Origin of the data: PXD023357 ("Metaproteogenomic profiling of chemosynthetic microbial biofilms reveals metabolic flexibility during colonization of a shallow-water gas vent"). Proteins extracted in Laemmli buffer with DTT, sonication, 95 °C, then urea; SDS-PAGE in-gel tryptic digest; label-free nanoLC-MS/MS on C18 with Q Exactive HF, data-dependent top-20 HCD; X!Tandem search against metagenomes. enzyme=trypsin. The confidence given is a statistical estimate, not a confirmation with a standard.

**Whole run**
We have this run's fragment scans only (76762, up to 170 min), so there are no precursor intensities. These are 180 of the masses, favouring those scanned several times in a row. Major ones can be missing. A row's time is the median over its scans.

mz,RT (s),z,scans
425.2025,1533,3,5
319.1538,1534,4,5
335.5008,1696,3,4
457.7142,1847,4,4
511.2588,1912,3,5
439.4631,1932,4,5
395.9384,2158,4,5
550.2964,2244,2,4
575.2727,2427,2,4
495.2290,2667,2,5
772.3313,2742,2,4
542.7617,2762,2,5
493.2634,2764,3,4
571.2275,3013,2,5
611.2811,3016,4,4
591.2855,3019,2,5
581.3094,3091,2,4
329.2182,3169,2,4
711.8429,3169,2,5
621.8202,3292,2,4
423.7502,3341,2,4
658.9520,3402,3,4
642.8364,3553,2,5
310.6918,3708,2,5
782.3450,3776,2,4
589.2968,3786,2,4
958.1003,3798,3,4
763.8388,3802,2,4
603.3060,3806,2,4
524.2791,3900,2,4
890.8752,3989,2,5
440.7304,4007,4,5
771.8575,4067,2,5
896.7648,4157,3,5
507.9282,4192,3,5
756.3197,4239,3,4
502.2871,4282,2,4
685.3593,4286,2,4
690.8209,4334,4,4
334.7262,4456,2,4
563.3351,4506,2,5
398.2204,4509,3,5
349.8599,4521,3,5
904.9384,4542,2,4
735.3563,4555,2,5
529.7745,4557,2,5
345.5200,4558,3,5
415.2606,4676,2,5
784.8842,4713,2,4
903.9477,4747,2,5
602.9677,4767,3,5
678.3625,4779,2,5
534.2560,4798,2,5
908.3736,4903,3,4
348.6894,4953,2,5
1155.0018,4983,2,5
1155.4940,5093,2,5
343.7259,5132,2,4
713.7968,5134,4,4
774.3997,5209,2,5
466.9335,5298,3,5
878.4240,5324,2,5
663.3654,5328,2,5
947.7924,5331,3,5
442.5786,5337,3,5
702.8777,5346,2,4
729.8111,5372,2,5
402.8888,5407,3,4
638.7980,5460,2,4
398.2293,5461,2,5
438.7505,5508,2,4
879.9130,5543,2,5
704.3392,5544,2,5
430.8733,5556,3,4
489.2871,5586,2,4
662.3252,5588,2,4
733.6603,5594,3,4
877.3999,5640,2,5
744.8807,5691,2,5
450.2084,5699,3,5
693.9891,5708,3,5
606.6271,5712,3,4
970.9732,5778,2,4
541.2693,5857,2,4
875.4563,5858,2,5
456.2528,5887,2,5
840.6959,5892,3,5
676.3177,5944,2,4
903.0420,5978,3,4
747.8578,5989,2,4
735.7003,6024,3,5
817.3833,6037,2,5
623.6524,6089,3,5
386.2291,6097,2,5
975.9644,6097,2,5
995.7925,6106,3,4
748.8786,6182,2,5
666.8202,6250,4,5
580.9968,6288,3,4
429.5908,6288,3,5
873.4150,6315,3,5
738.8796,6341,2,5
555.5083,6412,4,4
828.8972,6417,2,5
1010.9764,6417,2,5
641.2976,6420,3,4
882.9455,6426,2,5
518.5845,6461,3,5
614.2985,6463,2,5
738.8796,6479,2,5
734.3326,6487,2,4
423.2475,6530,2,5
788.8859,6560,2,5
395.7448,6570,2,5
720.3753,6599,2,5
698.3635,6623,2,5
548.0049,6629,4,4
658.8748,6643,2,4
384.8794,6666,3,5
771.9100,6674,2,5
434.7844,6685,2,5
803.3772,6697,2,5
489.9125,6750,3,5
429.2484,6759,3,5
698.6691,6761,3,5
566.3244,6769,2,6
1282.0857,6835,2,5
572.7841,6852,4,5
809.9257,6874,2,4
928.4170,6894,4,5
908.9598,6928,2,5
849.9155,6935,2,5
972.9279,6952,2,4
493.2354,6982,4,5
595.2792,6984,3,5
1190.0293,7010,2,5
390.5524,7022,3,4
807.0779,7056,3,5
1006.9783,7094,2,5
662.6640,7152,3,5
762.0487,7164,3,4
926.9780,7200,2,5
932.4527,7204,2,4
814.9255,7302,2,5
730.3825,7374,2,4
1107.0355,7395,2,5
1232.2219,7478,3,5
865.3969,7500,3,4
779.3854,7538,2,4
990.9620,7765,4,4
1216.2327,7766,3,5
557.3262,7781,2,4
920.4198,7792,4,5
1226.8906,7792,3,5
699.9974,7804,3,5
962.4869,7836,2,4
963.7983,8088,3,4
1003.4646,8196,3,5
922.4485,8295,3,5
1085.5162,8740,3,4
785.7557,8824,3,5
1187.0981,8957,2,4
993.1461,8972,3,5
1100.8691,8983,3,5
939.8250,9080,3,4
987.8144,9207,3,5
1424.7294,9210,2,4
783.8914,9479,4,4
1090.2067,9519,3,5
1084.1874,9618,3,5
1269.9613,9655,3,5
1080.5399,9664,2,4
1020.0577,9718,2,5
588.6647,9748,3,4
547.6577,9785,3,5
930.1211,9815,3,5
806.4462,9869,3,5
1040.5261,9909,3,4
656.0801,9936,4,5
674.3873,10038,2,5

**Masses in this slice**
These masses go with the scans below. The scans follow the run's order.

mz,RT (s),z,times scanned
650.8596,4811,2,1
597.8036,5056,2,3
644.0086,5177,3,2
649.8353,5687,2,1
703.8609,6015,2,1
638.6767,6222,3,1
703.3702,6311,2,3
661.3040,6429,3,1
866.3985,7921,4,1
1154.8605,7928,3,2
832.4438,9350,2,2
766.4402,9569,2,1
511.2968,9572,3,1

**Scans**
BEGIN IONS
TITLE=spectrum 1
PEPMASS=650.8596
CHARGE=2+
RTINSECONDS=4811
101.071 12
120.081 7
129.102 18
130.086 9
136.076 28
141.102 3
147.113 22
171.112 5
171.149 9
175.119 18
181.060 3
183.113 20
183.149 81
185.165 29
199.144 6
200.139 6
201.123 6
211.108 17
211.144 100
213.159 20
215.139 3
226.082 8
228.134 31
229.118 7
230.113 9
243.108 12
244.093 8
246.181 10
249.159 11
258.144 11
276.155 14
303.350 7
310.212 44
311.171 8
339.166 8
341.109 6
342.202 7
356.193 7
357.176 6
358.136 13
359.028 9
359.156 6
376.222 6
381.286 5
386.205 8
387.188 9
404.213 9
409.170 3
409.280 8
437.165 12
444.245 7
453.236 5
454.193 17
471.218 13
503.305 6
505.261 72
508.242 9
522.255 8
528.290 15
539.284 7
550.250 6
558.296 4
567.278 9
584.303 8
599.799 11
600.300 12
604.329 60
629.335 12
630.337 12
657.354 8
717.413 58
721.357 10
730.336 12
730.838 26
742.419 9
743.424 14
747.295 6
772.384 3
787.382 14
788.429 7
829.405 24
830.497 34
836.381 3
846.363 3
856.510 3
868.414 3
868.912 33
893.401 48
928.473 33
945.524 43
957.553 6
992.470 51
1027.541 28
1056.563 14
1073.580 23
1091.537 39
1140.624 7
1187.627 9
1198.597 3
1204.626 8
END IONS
Interpretation: LNQDLLSAVEAK 98%
Explained peaks: {"y1": 147.113, "y6": 604.329, "y7": 717.413, "y8": 830.497, "y9": 945.524, "y10": 1073.580, "y11": 1187.627, "b2": 228.134, "b3": 356.193, "b4": 471.218, "b5": 584.303, "y1-H2O": 129.102, "y1-NH3": 130.086, "y2-NH3": 201.123, "y10-NH3": 1056.563, "y10-H2O 2+": 528.290, "b2-NH3": 211.108, "b3-NH3": 339.166, "b4-NH3": 454.193, "b5-NH3": 567.278, "a2": 200.139, "internal-SAV": 258.144, "internal-DLL": 342.202, "internal-QDL": 357.176, "internal-NQD": 358.136, "internal-SAVE": 387.188, "Imm-Q": 101.071}

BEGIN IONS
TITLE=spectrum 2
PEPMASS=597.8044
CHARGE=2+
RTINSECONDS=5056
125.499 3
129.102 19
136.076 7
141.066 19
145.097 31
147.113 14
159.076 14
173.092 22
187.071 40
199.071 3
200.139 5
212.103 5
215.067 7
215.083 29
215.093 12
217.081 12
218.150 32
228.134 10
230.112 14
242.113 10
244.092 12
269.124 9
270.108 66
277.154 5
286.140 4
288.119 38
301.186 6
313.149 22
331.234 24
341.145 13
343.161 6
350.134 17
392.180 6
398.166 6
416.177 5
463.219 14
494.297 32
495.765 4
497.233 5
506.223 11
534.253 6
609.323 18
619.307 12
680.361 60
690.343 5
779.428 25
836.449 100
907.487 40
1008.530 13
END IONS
Interpretation: ADTAGVAEYLGK 99%
Explained peaks: {"y1": 147.113, "y5": 609.323, "y6": 680.361, "y7": 779.428, "y8": 836.449, "y9": 907.487, "y10": 1008.530, "b2": 187.071, "b3": 288.119, "b5": 416.177, "y1-H2O": 129.102, "y10-H2O 2+": 495.765, "b3-H2O": 270.108, "b4-H2O": 341.145, "b5-H2O": 398.166, "b6-H2O": 497.233, "a2": 159.076, "internal-TA-CO": 145.097, "internal-TA": 173.092, "internal-DT-H2O": 199.071, "internal-TAG-H2O": 212.103, "internal-DT": 217.081, "internal-AGV": 228.134, "internal-TAG": 230.112, "internal-YL": 277.154, "internal-VAEY": 463.219, "Imm-Y": 136.076}

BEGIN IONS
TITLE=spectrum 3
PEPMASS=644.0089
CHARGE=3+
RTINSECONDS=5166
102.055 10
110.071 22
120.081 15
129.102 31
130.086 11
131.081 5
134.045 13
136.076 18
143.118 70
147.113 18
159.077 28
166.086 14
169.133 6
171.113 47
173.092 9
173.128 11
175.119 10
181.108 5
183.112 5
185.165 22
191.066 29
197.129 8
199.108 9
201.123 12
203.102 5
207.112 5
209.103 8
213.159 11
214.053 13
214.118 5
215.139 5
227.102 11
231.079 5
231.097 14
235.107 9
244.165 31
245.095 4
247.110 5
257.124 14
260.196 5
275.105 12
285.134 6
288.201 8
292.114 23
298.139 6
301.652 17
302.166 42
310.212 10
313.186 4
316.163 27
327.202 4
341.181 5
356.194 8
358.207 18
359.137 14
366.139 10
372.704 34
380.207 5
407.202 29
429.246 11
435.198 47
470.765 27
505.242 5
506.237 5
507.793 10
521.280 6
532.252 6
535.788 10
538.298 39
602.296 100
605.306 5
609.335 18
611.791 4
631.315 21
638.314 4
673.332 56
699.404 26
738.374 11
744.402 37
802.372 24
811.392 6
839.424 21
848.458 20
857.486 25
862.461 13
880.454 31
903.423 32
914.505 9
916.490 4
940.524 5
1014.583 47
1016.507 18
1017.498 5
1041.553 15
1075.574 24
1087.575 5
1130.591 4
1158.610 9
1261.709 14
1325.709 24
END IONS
Interpretation: VAPEAHPVLLTEAPM[+15.9949]NPK 99%
Explained peaks: {"y1": 147.113, "y2": 244.165, "y3": 358.207, "y4": 505.242, "y5": 602.296, "y5 2+": 301.652, "y6": 673.332, "y7": 802.372, "y8": 903.423, "y9": 1016.507, "y12": 1325.709, "y16 2+": 880.454, "b2": 171.113, "b6": 605.306, "b9": 914.505, "y1-H2O": 129.102, "y1-NH3": 130.086, "y3-NH3": 341.181, "y5-CH4SO": 538.298, "y6-CH4SO": 609.335, "y7-CH4SO": 738.374, "y8-CH4SO": 839.424, "y12-CH4SO": 1261.709, "y16-CH4SO 2+": 848.458, "a2": 143.118, "internal-APE": 298.139, "internal-PVL": 310.212, "internal-PM[+15.9949]N": 359.137, "internal-PEAH": 435.198, "internal-PEAHP": 532.252, "internal-PEAHPV": 631.315, "Imm-E": 102.055, "Imm-H": 110.071}

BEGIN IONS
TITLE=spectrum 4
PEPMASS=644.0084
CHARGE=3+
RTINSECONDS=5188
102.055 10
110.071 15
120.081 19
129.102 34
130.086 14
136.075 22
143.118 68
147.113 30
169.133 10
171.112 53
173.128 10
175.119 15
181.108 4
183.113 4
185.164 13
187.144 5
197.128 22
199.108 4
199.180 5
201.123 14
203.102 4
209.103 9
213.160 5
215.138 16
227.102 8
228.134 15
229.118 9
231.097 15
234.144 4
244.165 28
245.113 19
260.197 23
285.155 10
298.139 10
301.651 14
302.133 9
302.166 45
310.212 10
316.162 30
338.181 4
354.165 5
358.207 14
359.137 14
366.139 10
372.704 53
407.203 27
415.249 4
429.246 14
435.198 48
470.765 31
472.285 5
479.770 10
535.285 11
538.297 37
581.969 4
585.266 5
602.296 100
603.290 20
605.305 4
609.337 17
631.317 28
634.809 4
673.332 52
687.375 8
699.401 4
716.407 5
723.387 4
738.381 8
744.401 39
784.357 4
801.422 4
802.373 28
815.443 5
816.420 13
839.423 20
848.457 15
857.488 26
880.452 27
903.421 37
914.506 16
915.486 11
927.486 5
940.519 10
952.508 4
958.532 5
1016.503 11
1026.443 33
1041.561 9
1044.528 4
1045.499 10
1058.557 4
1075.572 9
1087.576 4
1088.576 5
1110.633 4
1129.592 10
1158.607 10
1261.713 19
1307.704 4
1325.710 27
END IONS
The same precursor as scan 3 and at about the same time. Shared peaks include that scan's y5, y5 2+, y6, y7, y8, y9, y12 and y16 2+.
Interpretation: VAPEAHPVLLTEAPM[+15.9949]NPK 99%
Explained peaks: {"y1": 147.113, "y2": 244.165, "y3": 358.207, "y5": 602.296, "y5 2+": 301.651, "y6": 673.332, "y7": 802.373, "y8": 903.421, "y9": 1016.503, "y10": 1129.592, "y12": 1325.710, "y16 2+": 880.452, "b2": 171.112, "b6": 605.305, "b8": 801.422, "b9": 914.506, "y1-H2O": 129.102, "y1-NH3": 130.086, "y5-CH4SO": 538.297, "y5-NH3": 585.266, "y6-CH4SO": 609.337, "y7-CH4SO": 738.381, "y7-H2O": 784.357, "y8-CH4SO": 839.423, "y9-CH4SO": 952.508, "y12-CH4SO": 1261.713, "y12-H2O": 1307.704, "y16-CH4SO 2+": 848.457, "b11-H2O": 1110.633, "a2": 143.118, "internal-APE": 298.139, "internal-TEA": 302.133, "internal-PVL": 310.212, "internal-PM[+15.9949]N": 359.137, "internal-PEAH": 435.198, "internal-PEAHPV": 631.317, "Imm-E": 102.055, "Imm-H": 110.071}

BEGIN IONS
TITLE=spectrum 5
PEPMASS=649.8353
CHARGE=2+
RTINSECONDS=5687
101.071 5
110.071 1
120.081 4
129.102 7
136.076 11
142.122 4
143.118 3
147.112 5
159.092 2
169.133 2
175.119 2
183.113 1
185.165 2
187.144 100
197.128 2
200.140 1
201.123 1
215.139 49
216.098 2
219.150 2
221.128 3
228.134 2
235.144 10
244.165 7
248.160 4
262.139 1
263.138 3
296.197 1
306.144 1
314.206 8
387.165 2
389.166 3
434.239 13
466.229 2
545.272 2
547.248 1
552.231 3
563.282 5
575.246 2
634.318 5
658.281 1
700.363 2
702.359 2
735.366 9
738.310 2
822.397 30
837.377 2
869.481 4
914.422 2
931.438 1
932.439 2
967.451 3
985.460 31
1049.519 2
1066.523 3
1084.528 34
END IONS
Interpretation: TIVYSTAEWTK 99%
Explained peaks: {"y1": 147.112, "y2": 248.160, "y3": 434.239, "y4": 563.282, "y5": 634.318, "y6": 735.366, "y7": 822.397, "y8": 985.460, "y9": 1084.528, "b2": 215.139, "b3": 314.206, "y1-H2O": 129.102, "y4-H2O": 545.272, "y8-H2O": 967.451, "y9-H2O": 1066.523, "b2-H2O": 197.128, "b3-H2O": 296.197, "a2": 187.144, "internal-VY-CO": 235.144, "internal-VY": 263.138, "internal-AEW": 387.165, "internal-STAE": 389.166, "Imm-Y": 136.076, "Imm-W": 159.092}

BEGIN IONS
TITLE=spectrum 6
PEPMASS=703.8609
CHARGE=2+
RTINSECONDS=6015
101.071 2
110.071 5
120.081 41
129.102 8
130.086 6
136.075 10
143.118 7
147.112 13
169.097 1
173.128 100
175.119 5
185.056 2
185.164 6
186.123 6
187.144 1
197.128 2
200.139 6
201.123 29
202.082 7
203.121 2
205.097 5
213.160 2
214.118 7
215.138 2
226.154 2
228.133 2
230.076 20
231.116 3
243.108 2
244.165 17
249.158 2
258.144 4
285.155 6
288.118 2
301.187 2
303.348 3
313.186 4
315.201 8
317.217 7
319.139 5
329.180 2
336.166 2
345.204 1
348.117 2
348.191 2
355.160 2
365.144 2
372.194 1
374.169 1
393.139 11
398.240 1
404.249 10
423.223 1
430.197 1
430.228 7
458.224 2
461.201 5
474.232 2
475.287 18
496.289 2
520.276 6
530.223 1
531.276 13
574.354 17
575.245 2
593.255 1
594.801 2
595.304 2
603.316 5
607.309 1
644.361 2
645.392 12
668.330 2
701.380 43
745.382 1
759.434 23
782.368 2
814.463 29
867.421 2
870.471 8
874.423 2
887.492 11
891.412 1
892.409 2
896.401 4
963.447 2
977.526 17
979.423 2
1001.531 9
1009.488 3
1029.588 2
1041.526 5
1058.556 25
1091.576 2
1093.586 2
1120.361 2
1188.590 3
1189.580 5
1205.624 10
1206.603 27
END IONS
Interpretation: SLN[+0.9840]NYIGITDAPK 85%; SLNN[+0.9840]YIGITDAPK 10%
Positional isomers that this scan does not fully resolve.
Explained peaks under the best match: {"y1": 147.112, "y2": 244.165, "y3": 315.201, "y4": 430.228, "y5": 531.276, "y6": 644.361, "y7": 701.380, "y8": 814.463, "y9": 977.526, "y10": 1091.576, "y11": 1206.603, "b2": 201.123, "b4": 430.197, "b5": 593.255, "y1-H2O": 129.102, "y1-NH3": 130.086, "y2-H2O": 226.154, "y11-H2O": 1188.590, "y11-NH3": 1189.580, "y11-H2O 2+": 594.801, "b5-H2O": 575.245, "a2": 173.128, "internal-AP": 169.097, "internal-IT-CO": 187.144, "internal-IT-H2O": 197.128, "internal-N[+0.9840]N-CO": 202.082, "internal-IT": 215.138, "internal-N[+0.9840]N": 230.076, "internal-TDA": 288.118, "internal-N[+0.9840]NY": 393.139, "Imm-Y": 136.075, "y11-H2O 2+ isotope": 595.304}

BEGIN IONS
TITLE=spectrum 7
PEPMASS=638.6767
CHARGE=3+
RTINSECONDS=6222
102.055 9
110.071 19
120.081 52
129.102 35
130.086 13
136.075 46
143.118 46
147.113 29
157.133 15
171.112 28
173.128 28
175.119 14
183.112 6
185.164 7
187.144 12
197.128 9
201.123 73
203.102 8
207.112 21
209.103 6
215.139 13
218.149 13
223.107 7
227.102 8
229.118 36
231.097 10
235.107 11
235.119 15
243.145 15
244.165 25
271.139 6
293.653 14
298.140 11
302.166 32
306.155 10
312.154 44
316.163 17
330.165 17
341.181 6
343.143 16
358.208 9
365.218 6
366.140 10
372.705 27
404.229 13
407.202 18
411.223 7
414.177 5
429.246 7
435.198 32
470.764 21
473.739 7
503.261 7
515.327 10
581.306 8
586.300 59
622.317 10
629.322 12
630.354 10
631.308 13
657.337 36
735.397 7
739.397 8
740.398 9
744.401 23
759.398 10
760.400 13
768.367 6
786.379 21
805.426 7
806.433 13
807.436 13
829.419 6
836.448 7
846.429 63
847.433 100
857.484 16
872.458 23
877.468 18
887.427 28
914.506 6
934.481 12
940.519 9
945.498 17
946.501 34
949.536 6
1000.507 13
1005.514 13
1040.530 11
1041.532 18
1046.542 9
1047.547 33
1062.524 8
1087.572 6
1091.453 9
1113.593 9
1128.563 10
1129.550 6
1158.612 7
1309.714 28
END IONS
Relative to scan 4, the neutral mass is about 16.00 Da lighter. Recurring here: that scan's b2, b9, y1, y2 and y3. Shifted by that mass, divided by the ion's charge: scan 4's y5 to 586.300, y5 2+ to 293.653, y6 to 657.337, y7 to 786.379, y8 to 887.427.
Interpretation: VAPEAHPVLLTEAPMNPK 99%
Explained peaks: {"y1": 147.113, "y2": 244.165, "y3": 358.208, "y5": 586.300, "y5 2+": 293.653, "y6": 657.337, "y7": 786.379, "y8": 887.427, "y9": 1000.507, "y10": 1113.593, "y12": 1309.714, "y16 2+": 872.458, "b2": 171.112, "b9": 914.506, "y1-H2O": 129.102, "y1-NH3": 130.086, "y3-NH3": 341.181, "y7-H2O": 768.367, "a2": 143.118, "internal-APE": 298.140, "internal-AHP": 306.155, "internal-PMN": 343.143, "internal-APMN": 414.177, "internal-PEAH": 435.198, "Imm-E": 102.055, "Imm-H": 110.071}

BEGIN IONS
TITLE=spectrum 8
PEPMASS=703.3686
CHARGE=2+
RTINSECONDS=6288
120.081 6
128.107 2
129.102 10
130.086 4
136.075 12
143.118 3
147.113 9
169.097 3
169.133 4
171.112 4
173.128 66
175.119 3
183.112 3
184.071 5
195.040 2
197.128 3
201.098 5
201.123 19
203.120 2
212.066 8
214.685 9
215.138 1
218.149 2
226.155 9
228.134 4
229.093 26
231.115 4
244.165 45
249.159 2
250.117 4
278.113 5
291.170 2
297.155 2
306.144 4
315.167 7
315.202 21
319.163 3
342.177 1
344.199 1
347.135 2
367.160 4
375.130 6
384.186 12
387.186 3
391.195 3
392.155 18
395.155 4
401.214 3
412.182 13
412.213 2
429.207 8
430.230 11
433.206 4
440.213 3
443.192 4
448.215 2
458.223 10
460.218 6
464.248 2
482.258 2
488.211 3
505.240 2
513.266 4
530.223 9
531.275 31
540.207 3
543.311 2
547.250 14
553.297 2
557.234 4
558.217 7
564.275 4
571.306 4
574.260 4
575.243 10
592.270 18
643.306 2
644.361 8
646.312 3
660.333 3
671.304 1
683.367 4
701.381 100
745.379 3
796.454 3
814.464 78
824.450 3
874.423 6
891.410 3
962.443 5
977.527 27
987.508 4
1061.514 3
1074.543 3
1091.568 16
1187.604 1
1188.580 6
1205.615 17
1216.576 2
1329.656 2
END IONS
Against scan 6, this peptide measures about 0.98 Da lighter. Recurring here: scan 6's y3, y4, y5, y6, y7, y8, y9 and y10. Shifted by that mass: scan 6's b4 to 429.207, b5 to 592.270, y11 to 1205.615.
Interpretation: SLNNYIGITDAPK 99%
Explained peaks: {"y1": 147.113, "y2": 244.165, "y3": 315.202, "y4": 430.230, "y5": 531.275, "y6": 644.361, "y7": 701.381, "y8": 814.464, "y9": 977.527, "y10": 1091.568, "y11": 1205.615, "b2": 201.123, "b3": 315.167, "b4": 429.207, "b5": 592.270, "y1-H2O": 129.102, "y1-NH3": 130.086, "y2-H2O": 226.155, "y5-H2O": 513.266, "y7-H2O": 683.367, "y8-H2O": 796.454, "y10-NH3": 1074.543, "y11-H2O": 1187.604, "y11-NH3": 1188.580, "b2-H2O": 183.112, "b3-H2O": 297.155, "b4-NH3": 412.182, "b5-H2O": 574.260, "b5-NH3": 575.243, "a2": 173.128, "a4": 401.214, "a5": 564.275, "internal-IG-CO": 143.118, "internal-AP": 169.097, "internal-IG": 171.112, "internal-IT-H2O": 197.128, "internal-NN-CO": 201.098, "internal-IT": 215.138, "internal-LN": 228.134, "internal-NN": 229.093, "internal-NY-CO": 250.117, "internal-NY": 278.113, "internal-LNN": 342.177, "internal-GITD": 387.186, "internal-NYI": 391.195, "internal-NNY": 392.155, "internal-NYIG": 448.215, "internal-LNNY": 505.240, "Imm-Y": 136.075}

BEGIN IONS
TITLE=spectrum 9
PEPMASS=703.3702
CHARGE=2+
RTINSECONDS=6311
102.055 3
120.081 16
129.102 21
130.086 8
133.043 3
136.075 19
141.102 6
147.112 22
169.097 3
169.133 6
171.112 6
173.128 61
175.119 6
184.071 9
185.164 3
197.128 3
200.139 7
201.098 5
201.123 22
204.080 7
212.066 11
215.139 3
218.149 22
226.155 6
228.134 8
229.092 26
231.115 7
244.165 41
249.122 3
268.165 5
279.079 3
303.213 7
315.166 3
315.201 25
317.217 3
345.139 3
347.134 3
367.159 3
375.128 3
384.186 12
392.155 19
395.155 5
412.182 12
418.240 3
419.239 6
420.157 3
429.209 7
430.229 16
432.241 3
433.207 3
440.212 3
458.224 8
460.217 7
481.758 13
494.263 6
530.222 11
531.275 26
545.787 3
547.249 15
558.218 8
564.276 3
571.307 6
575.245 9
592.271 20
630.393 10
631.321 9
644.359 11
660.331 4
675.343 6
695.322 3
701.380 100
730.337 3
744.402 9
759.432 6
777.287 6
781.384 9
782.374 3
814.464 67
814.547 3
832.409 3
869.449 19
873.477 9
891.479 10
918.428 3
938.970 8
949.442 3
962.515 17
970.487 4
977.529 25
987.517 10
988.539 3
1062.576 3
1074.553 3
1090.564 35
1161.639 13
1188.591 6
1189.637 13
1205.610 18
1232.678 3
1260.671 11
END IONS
Same precursor as scan 8 and at about the same time. Recurring here: scan 8's y3, y4, y5, y6, y7, y8, y9 and y11.
Interpretation: SLNNYIGITDAPK 99%
Explained peaks: {"y1": 147.112, "y2": 244.165, "y3": 315.201, "y4": 430.229, "y5": 531.275, "y6": 644.359, "y7": 701.380, "y8": 814.464, "y9": 977.529, "y11": 1205.610, "b2": 201.123, "b3": 315.166, "b4": 429.209, "b5": 592.271, "y1-H2O": 129.102, "y1-NH3": 130.086, "y2-H2O": 226.155, "y10-NH3": 1074.553, "y11-NH3": 1188.591, "b4-NH3": 412.182, "b5-NH3": 575.245, "a2": 173.128, "a5": 564.276, "internal-AP-CO": 141.102, "internal-AP": 169.097, "internal-IG": 171.112, "internal-IT-H2O": 197.128, "internal-LN-CO": 200.139, "internal-NN-CO": 201.098, "internal-IT": 215.139, "internal-LN": 228.134, "internal-NN": 229.092, "internal-NNY": 392.155, "Imm-Y": 136.075}

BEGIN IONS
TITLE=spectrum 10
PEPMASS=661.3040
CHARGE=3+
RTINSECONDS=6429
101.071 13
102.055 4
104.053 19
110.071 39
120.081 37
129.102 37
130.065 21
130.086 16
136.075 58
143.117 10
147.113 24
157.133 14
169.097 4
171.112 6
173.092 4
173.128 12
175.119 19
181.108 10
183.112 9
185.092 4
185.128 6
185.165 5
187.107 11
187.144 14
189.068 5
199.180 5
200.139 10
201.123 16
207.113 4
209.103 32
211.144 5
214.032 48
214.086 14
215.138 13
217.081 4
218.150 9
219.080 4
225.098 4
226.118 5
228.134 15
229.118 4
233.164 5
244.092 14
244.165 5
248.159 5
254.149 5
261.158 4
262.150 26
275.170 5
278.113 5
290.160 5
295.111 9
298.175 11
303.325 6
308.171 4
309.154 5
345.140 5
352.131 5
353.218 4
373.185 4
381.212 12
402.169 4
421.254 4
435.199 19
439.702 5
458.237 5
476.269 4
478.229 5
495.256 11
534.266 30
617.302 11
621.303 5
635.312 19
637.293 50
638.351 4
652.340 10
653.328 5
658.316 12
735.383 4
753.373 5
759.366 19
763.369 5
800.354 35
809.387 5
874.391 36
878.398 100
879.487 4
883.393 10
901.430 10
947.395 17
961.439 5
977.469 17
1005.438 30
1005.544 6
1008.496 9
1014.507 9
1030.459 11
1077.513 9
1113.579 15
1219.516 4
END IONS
Interpretation: RYDVSQEVMDTYNYAK 99%
Explained peaks: {"y1": 147.113, "y2": 218.150, "y3": 381.212, "y4": 495.256, "y5": 658.316, "y6": 759.366, "y7": 874.391, "y8": 1005.438, "b3": 435.199, "b4": 534.266, "b5": 621.303, "b7": 878.398, "b7 2+": 439.702, "b8": 977.469, "y1-H2O": 129.102, "y1-NH3": 130.086, "y2-H2O": 200.139, "y2-NH3": 201.123, "y4-NH3": 478.229, "internal-SQE": 345.140, "Imm-Q": 101.071, "Imm-E": 102.055, "Imm-M": 104.053, "Imm-Y": 136.075}

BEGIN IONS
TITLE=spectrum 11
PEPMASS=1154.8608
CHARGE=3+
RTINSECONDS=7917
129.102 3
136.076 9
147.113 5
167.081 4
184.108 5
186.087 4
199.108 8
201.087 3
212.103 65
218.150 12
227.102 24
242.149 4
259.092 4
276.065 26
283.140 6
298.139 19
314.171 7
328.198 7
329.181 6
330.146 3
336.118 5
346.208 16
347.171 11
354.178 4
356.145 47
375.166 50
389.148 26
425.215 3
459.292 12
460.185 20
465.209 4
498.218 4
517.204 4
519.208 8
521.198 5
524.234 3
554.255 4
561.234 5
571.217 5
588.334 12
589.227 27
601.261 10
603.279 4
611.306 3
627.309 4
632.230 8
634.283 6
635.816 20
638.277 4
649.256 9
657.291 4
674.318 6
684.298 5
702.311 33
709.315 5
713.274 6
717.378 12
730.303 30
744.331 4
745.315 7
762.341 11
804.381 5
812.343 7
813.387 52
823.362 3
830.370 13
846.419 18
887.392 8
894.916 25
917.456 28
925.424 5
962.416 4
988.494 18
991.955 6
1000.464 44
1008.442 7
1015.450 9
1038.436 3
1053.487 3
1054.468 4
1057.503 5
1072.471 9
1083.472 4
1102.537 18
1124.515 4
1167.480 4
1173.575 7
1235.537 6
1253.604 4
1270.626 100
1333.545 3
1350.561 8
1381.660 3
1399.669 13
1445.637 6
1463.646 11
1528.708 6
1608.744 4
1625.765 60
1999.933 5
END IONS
Interpretation: none found

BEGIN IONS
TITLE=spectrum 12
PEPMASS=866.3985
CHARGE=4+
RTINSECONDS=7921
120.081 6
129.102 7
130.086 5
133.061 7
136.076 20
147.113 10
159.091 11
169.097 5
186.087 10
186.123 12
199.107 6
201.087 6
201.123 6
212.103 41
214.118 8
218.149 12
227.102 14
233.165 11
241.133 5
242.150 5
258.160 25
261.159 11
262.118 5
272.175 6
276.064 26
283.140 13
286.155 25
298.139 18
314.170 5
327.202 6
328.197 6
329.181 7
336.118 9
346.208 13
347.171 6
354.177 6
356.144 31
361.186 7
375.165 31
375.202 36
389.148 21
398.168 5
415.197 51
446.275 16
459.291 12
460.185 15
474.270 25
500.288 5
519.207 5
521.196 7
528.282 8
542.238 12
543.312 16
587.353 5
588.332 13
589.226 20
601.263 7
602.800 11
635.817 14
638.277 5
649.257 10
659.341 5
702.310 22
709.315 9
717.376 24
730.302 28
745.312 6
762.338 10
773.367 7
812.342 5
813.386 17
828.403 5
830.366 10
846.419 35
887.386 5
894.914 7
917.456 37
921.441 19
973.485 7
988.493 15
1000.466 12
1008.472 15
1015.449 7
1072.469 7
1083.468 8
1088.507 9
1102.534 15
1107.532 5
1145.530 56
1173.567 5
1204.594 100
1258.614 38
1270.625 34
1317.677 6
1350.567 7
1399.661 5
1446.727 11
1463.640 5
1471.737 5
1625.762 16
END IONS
Interpretation: unassigned

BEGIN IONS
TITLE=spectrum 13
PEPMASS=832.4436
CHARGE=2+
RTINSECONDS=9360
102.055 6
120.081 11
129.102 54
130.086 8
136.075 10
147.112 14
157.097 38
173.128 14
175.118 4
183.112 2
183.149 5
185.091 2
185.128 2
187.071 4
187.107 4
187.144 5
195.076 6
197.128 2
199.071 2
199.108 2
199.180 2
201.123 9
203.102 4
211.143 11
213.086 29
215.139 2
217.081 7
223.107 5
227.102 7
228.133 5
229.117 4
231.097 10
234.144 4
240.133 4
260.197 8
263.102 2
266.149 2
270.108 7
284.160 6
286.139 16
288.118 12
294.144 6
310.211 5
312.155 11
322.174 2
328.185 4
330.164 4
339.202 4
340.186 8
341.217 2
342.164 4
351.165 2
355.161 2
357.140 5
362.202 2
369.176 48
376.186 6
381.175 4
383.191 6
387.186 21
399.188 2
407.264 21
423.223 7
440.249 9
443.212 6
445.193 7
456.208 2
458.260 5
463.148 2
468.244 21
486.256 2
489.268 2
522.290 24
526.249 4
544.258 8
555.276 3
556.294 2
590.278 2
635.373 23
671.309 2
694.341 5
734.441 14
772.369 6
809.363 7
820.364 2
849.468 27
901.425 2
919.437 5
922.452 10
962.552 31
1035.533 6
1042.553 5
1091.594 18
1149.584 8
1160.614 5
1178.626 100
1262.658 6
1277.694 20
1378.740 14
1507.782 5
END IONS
Interpretation: GVETVSELDVIDFLK 99%
Explained peaks: {"y1": 147.112, "y2": 260.197, "y3": 407.264, "y4": 522.290, "y5": 635.373, "y6": 734.441, "y7": 849.468, "y8": 962.552, "y9": 1091.594, "y10": 1178.626, "y11": 1277.694, "y12": 1378.740, "y13": 1507.782, "b2": 157.097, "b3": 286.139, "b4": 387.186, "b5": 486.256, "y1-NH3": 130.086, "y10-H2O": 1160.614, "b4-H2O": 369.176, "b5-H2O": 468.244, "b6-H2O": 555.276, "a2": 129.102, "a5": 458.260, "internal-TV-CO": 173.128, "internal-TV-H2O": 183.112, "internal-VS": 187.107, "internal-SE-H2O": 199.071, "internal-TV": 201.123, "internal-ET-CO": 203.102, "internal-ET-H2O": 213.086, "internal-SE": 217.081, "internal-VE": 229.117, "internal-ET": 231.097, "internal-DF": 263.102, "internal-VET-H2O": 312.155, "internal-LDV": 328.185, "internal-VET": 330.164, "internal-IDF": 376.186, "internal-DVID": 443.212, "internal-SELD": 445.193, "internal-IDFL": 489.268, "Imm-E": 102.055, "Imm-F": 120.081}

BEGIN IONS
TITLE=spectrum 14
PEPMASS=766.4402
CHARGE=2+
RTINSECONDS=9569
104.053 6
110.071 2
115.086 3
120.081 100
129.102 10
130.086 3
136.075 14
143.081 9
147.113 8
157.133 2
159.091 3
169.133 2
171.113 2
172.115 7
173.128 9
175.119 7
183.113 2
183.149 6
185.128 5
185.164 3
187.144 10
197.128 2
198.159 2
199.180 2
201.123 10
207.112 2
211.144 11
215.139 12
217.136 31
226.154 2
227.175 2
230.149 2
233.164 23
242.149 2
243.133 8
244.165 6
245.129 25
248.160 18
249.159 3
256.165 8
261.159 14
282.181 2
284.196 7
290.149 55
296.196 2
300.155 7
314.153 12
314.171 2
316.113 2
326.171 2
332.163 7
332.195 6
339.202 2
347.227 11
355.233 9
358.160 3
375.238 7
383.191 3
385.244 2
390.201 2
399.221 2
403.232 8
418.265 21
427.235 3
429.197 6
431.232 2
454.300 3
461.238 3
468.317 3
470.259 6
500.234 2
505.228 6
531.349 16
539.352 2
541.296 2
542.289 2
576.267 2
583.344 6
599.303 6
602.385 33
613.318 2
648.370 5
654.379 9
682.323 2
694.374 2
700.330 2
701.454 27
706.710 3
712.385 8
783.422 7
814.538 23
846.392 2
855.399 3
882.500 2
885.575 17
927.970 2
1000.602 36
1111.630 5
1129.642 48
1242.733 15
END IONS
Interpretation: AAFLEDALVALAVTK 99%
Explained peaks: {"y1": 147.113, "y2": 248.160, "y3": 347.227, "y4": 418.265, "y5": 531.349, "y6": 602.385, "y7": 701.454, "y8": 814.538, "y9": 885.575, "y10": 1000.602, "y11": 1129.642, "y12": 1242.733, "b2": 143.081, "b3": 290.149, "b4": 403.232, "y1-H2O": 129.102, "y1-NH3": 130.086, "y2-H2O": 230.149, "y11-H2O": 1111.630, "b7-H2O": 700.330, "a2": 115.086, "a4": 375.238, "internal-AL-CO": 157.133, "internal-VA": 171.113, "internal-VT-CO": 173.128, "internal-VT-H2O": 183.113, "internal-AL": 185.128, "internal-VT": 201.123, "internal-LE-CO": 215.139, "internal-FL-CO": 233.164, "internal-LE": 243.133, "internal-ALA": 256.165, "internal-FL": 261.159, "internal-ALV": 284.196, "internal-DAL": 300.155, "internal-EDA": 316.113, "internal-AFL": 332.195, "internal-ALVA": 355.233, "internal-LED": 358.160, "internal-LAVT": 385.244, "internal-FLE": 390.201, "internal-DALV": 399.221, "internal-LEDA": 429.197, "internal-AFLE": 461.238, "internal-FLED": 505.228, "Imm-F": 120.081}

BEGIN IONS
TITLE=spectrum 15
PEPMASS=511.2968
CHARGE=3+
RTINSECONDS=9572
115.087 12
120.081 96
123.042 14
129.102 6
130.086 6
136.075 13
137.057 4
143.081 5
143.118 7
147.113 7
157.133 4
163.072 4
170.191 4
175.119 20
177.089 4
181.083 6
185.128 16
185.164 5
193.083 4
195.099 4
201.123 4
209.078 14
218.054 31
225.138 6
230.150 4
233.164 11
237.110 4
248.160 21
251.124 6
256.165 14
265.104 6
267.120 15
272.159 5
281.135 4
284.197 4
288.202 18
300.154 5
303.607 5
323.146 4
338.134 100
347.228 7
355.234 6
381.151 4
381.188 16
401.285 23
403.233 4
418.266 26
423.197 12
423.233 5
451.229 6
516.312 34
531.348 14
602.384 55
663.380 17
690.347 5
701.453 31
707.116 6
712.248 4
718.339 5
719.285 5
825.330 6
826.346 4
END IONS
The same neutral mass as scan 14, at another charge and at about the same time. Recurring here: that scan's b4, y1, y2, y3, y4, y5, y6 and y7.
Interpretation: AAFLEDALVALAVTK 98%
Explained peaks: {"y1": 147.113, "y2": 248.160, "y3": 347.228, "y4": 418.266, "y5": 531.348, "y6": 602.384, "y7": 701.453, "b2": 143.081, "b4": 403.233, "b7": 718.339, "y1-H2O": 129.102, "y1-NH3": 130.086, "y2-H2O": 230.150, "y4-NH3 2+": 201.123, "a2": 115.087, "a7": 690.347, "internal-ALA": 256.165, "internal-AVT": 272.159, "internal-ALV": 284.197, "internal-DAL": 300.154, "internal-ALVA": 355.234, "Imm-F": 120.081}

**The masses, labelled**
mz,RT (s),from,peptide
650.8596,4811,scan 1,LNQDLLSAVEAK
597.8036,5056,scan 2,ADTAGVAEYLGK
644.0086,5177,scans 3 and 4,VAPEAHPVLLTEAPM[+15.9949]NPK
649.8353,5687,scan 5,TIVYSTAEWTK
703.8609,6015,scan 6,SLN[+0.9840]NYIGITDAPK (site uncertain)
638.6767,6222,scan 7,VAPEAHPVLLTEAPMNPK
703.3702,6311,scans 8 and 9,SLNNYIGITDAPK
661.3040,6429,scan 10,RYDVSQEVMDTYNYAK
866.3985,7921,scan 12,not assigned
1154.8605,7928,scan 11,not assigned
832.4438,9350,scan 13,GVETVSELDVIDFLK
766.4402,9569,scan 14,AAFLEDALVALAVTK
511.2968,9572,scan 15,AAFLEDALVALAVTK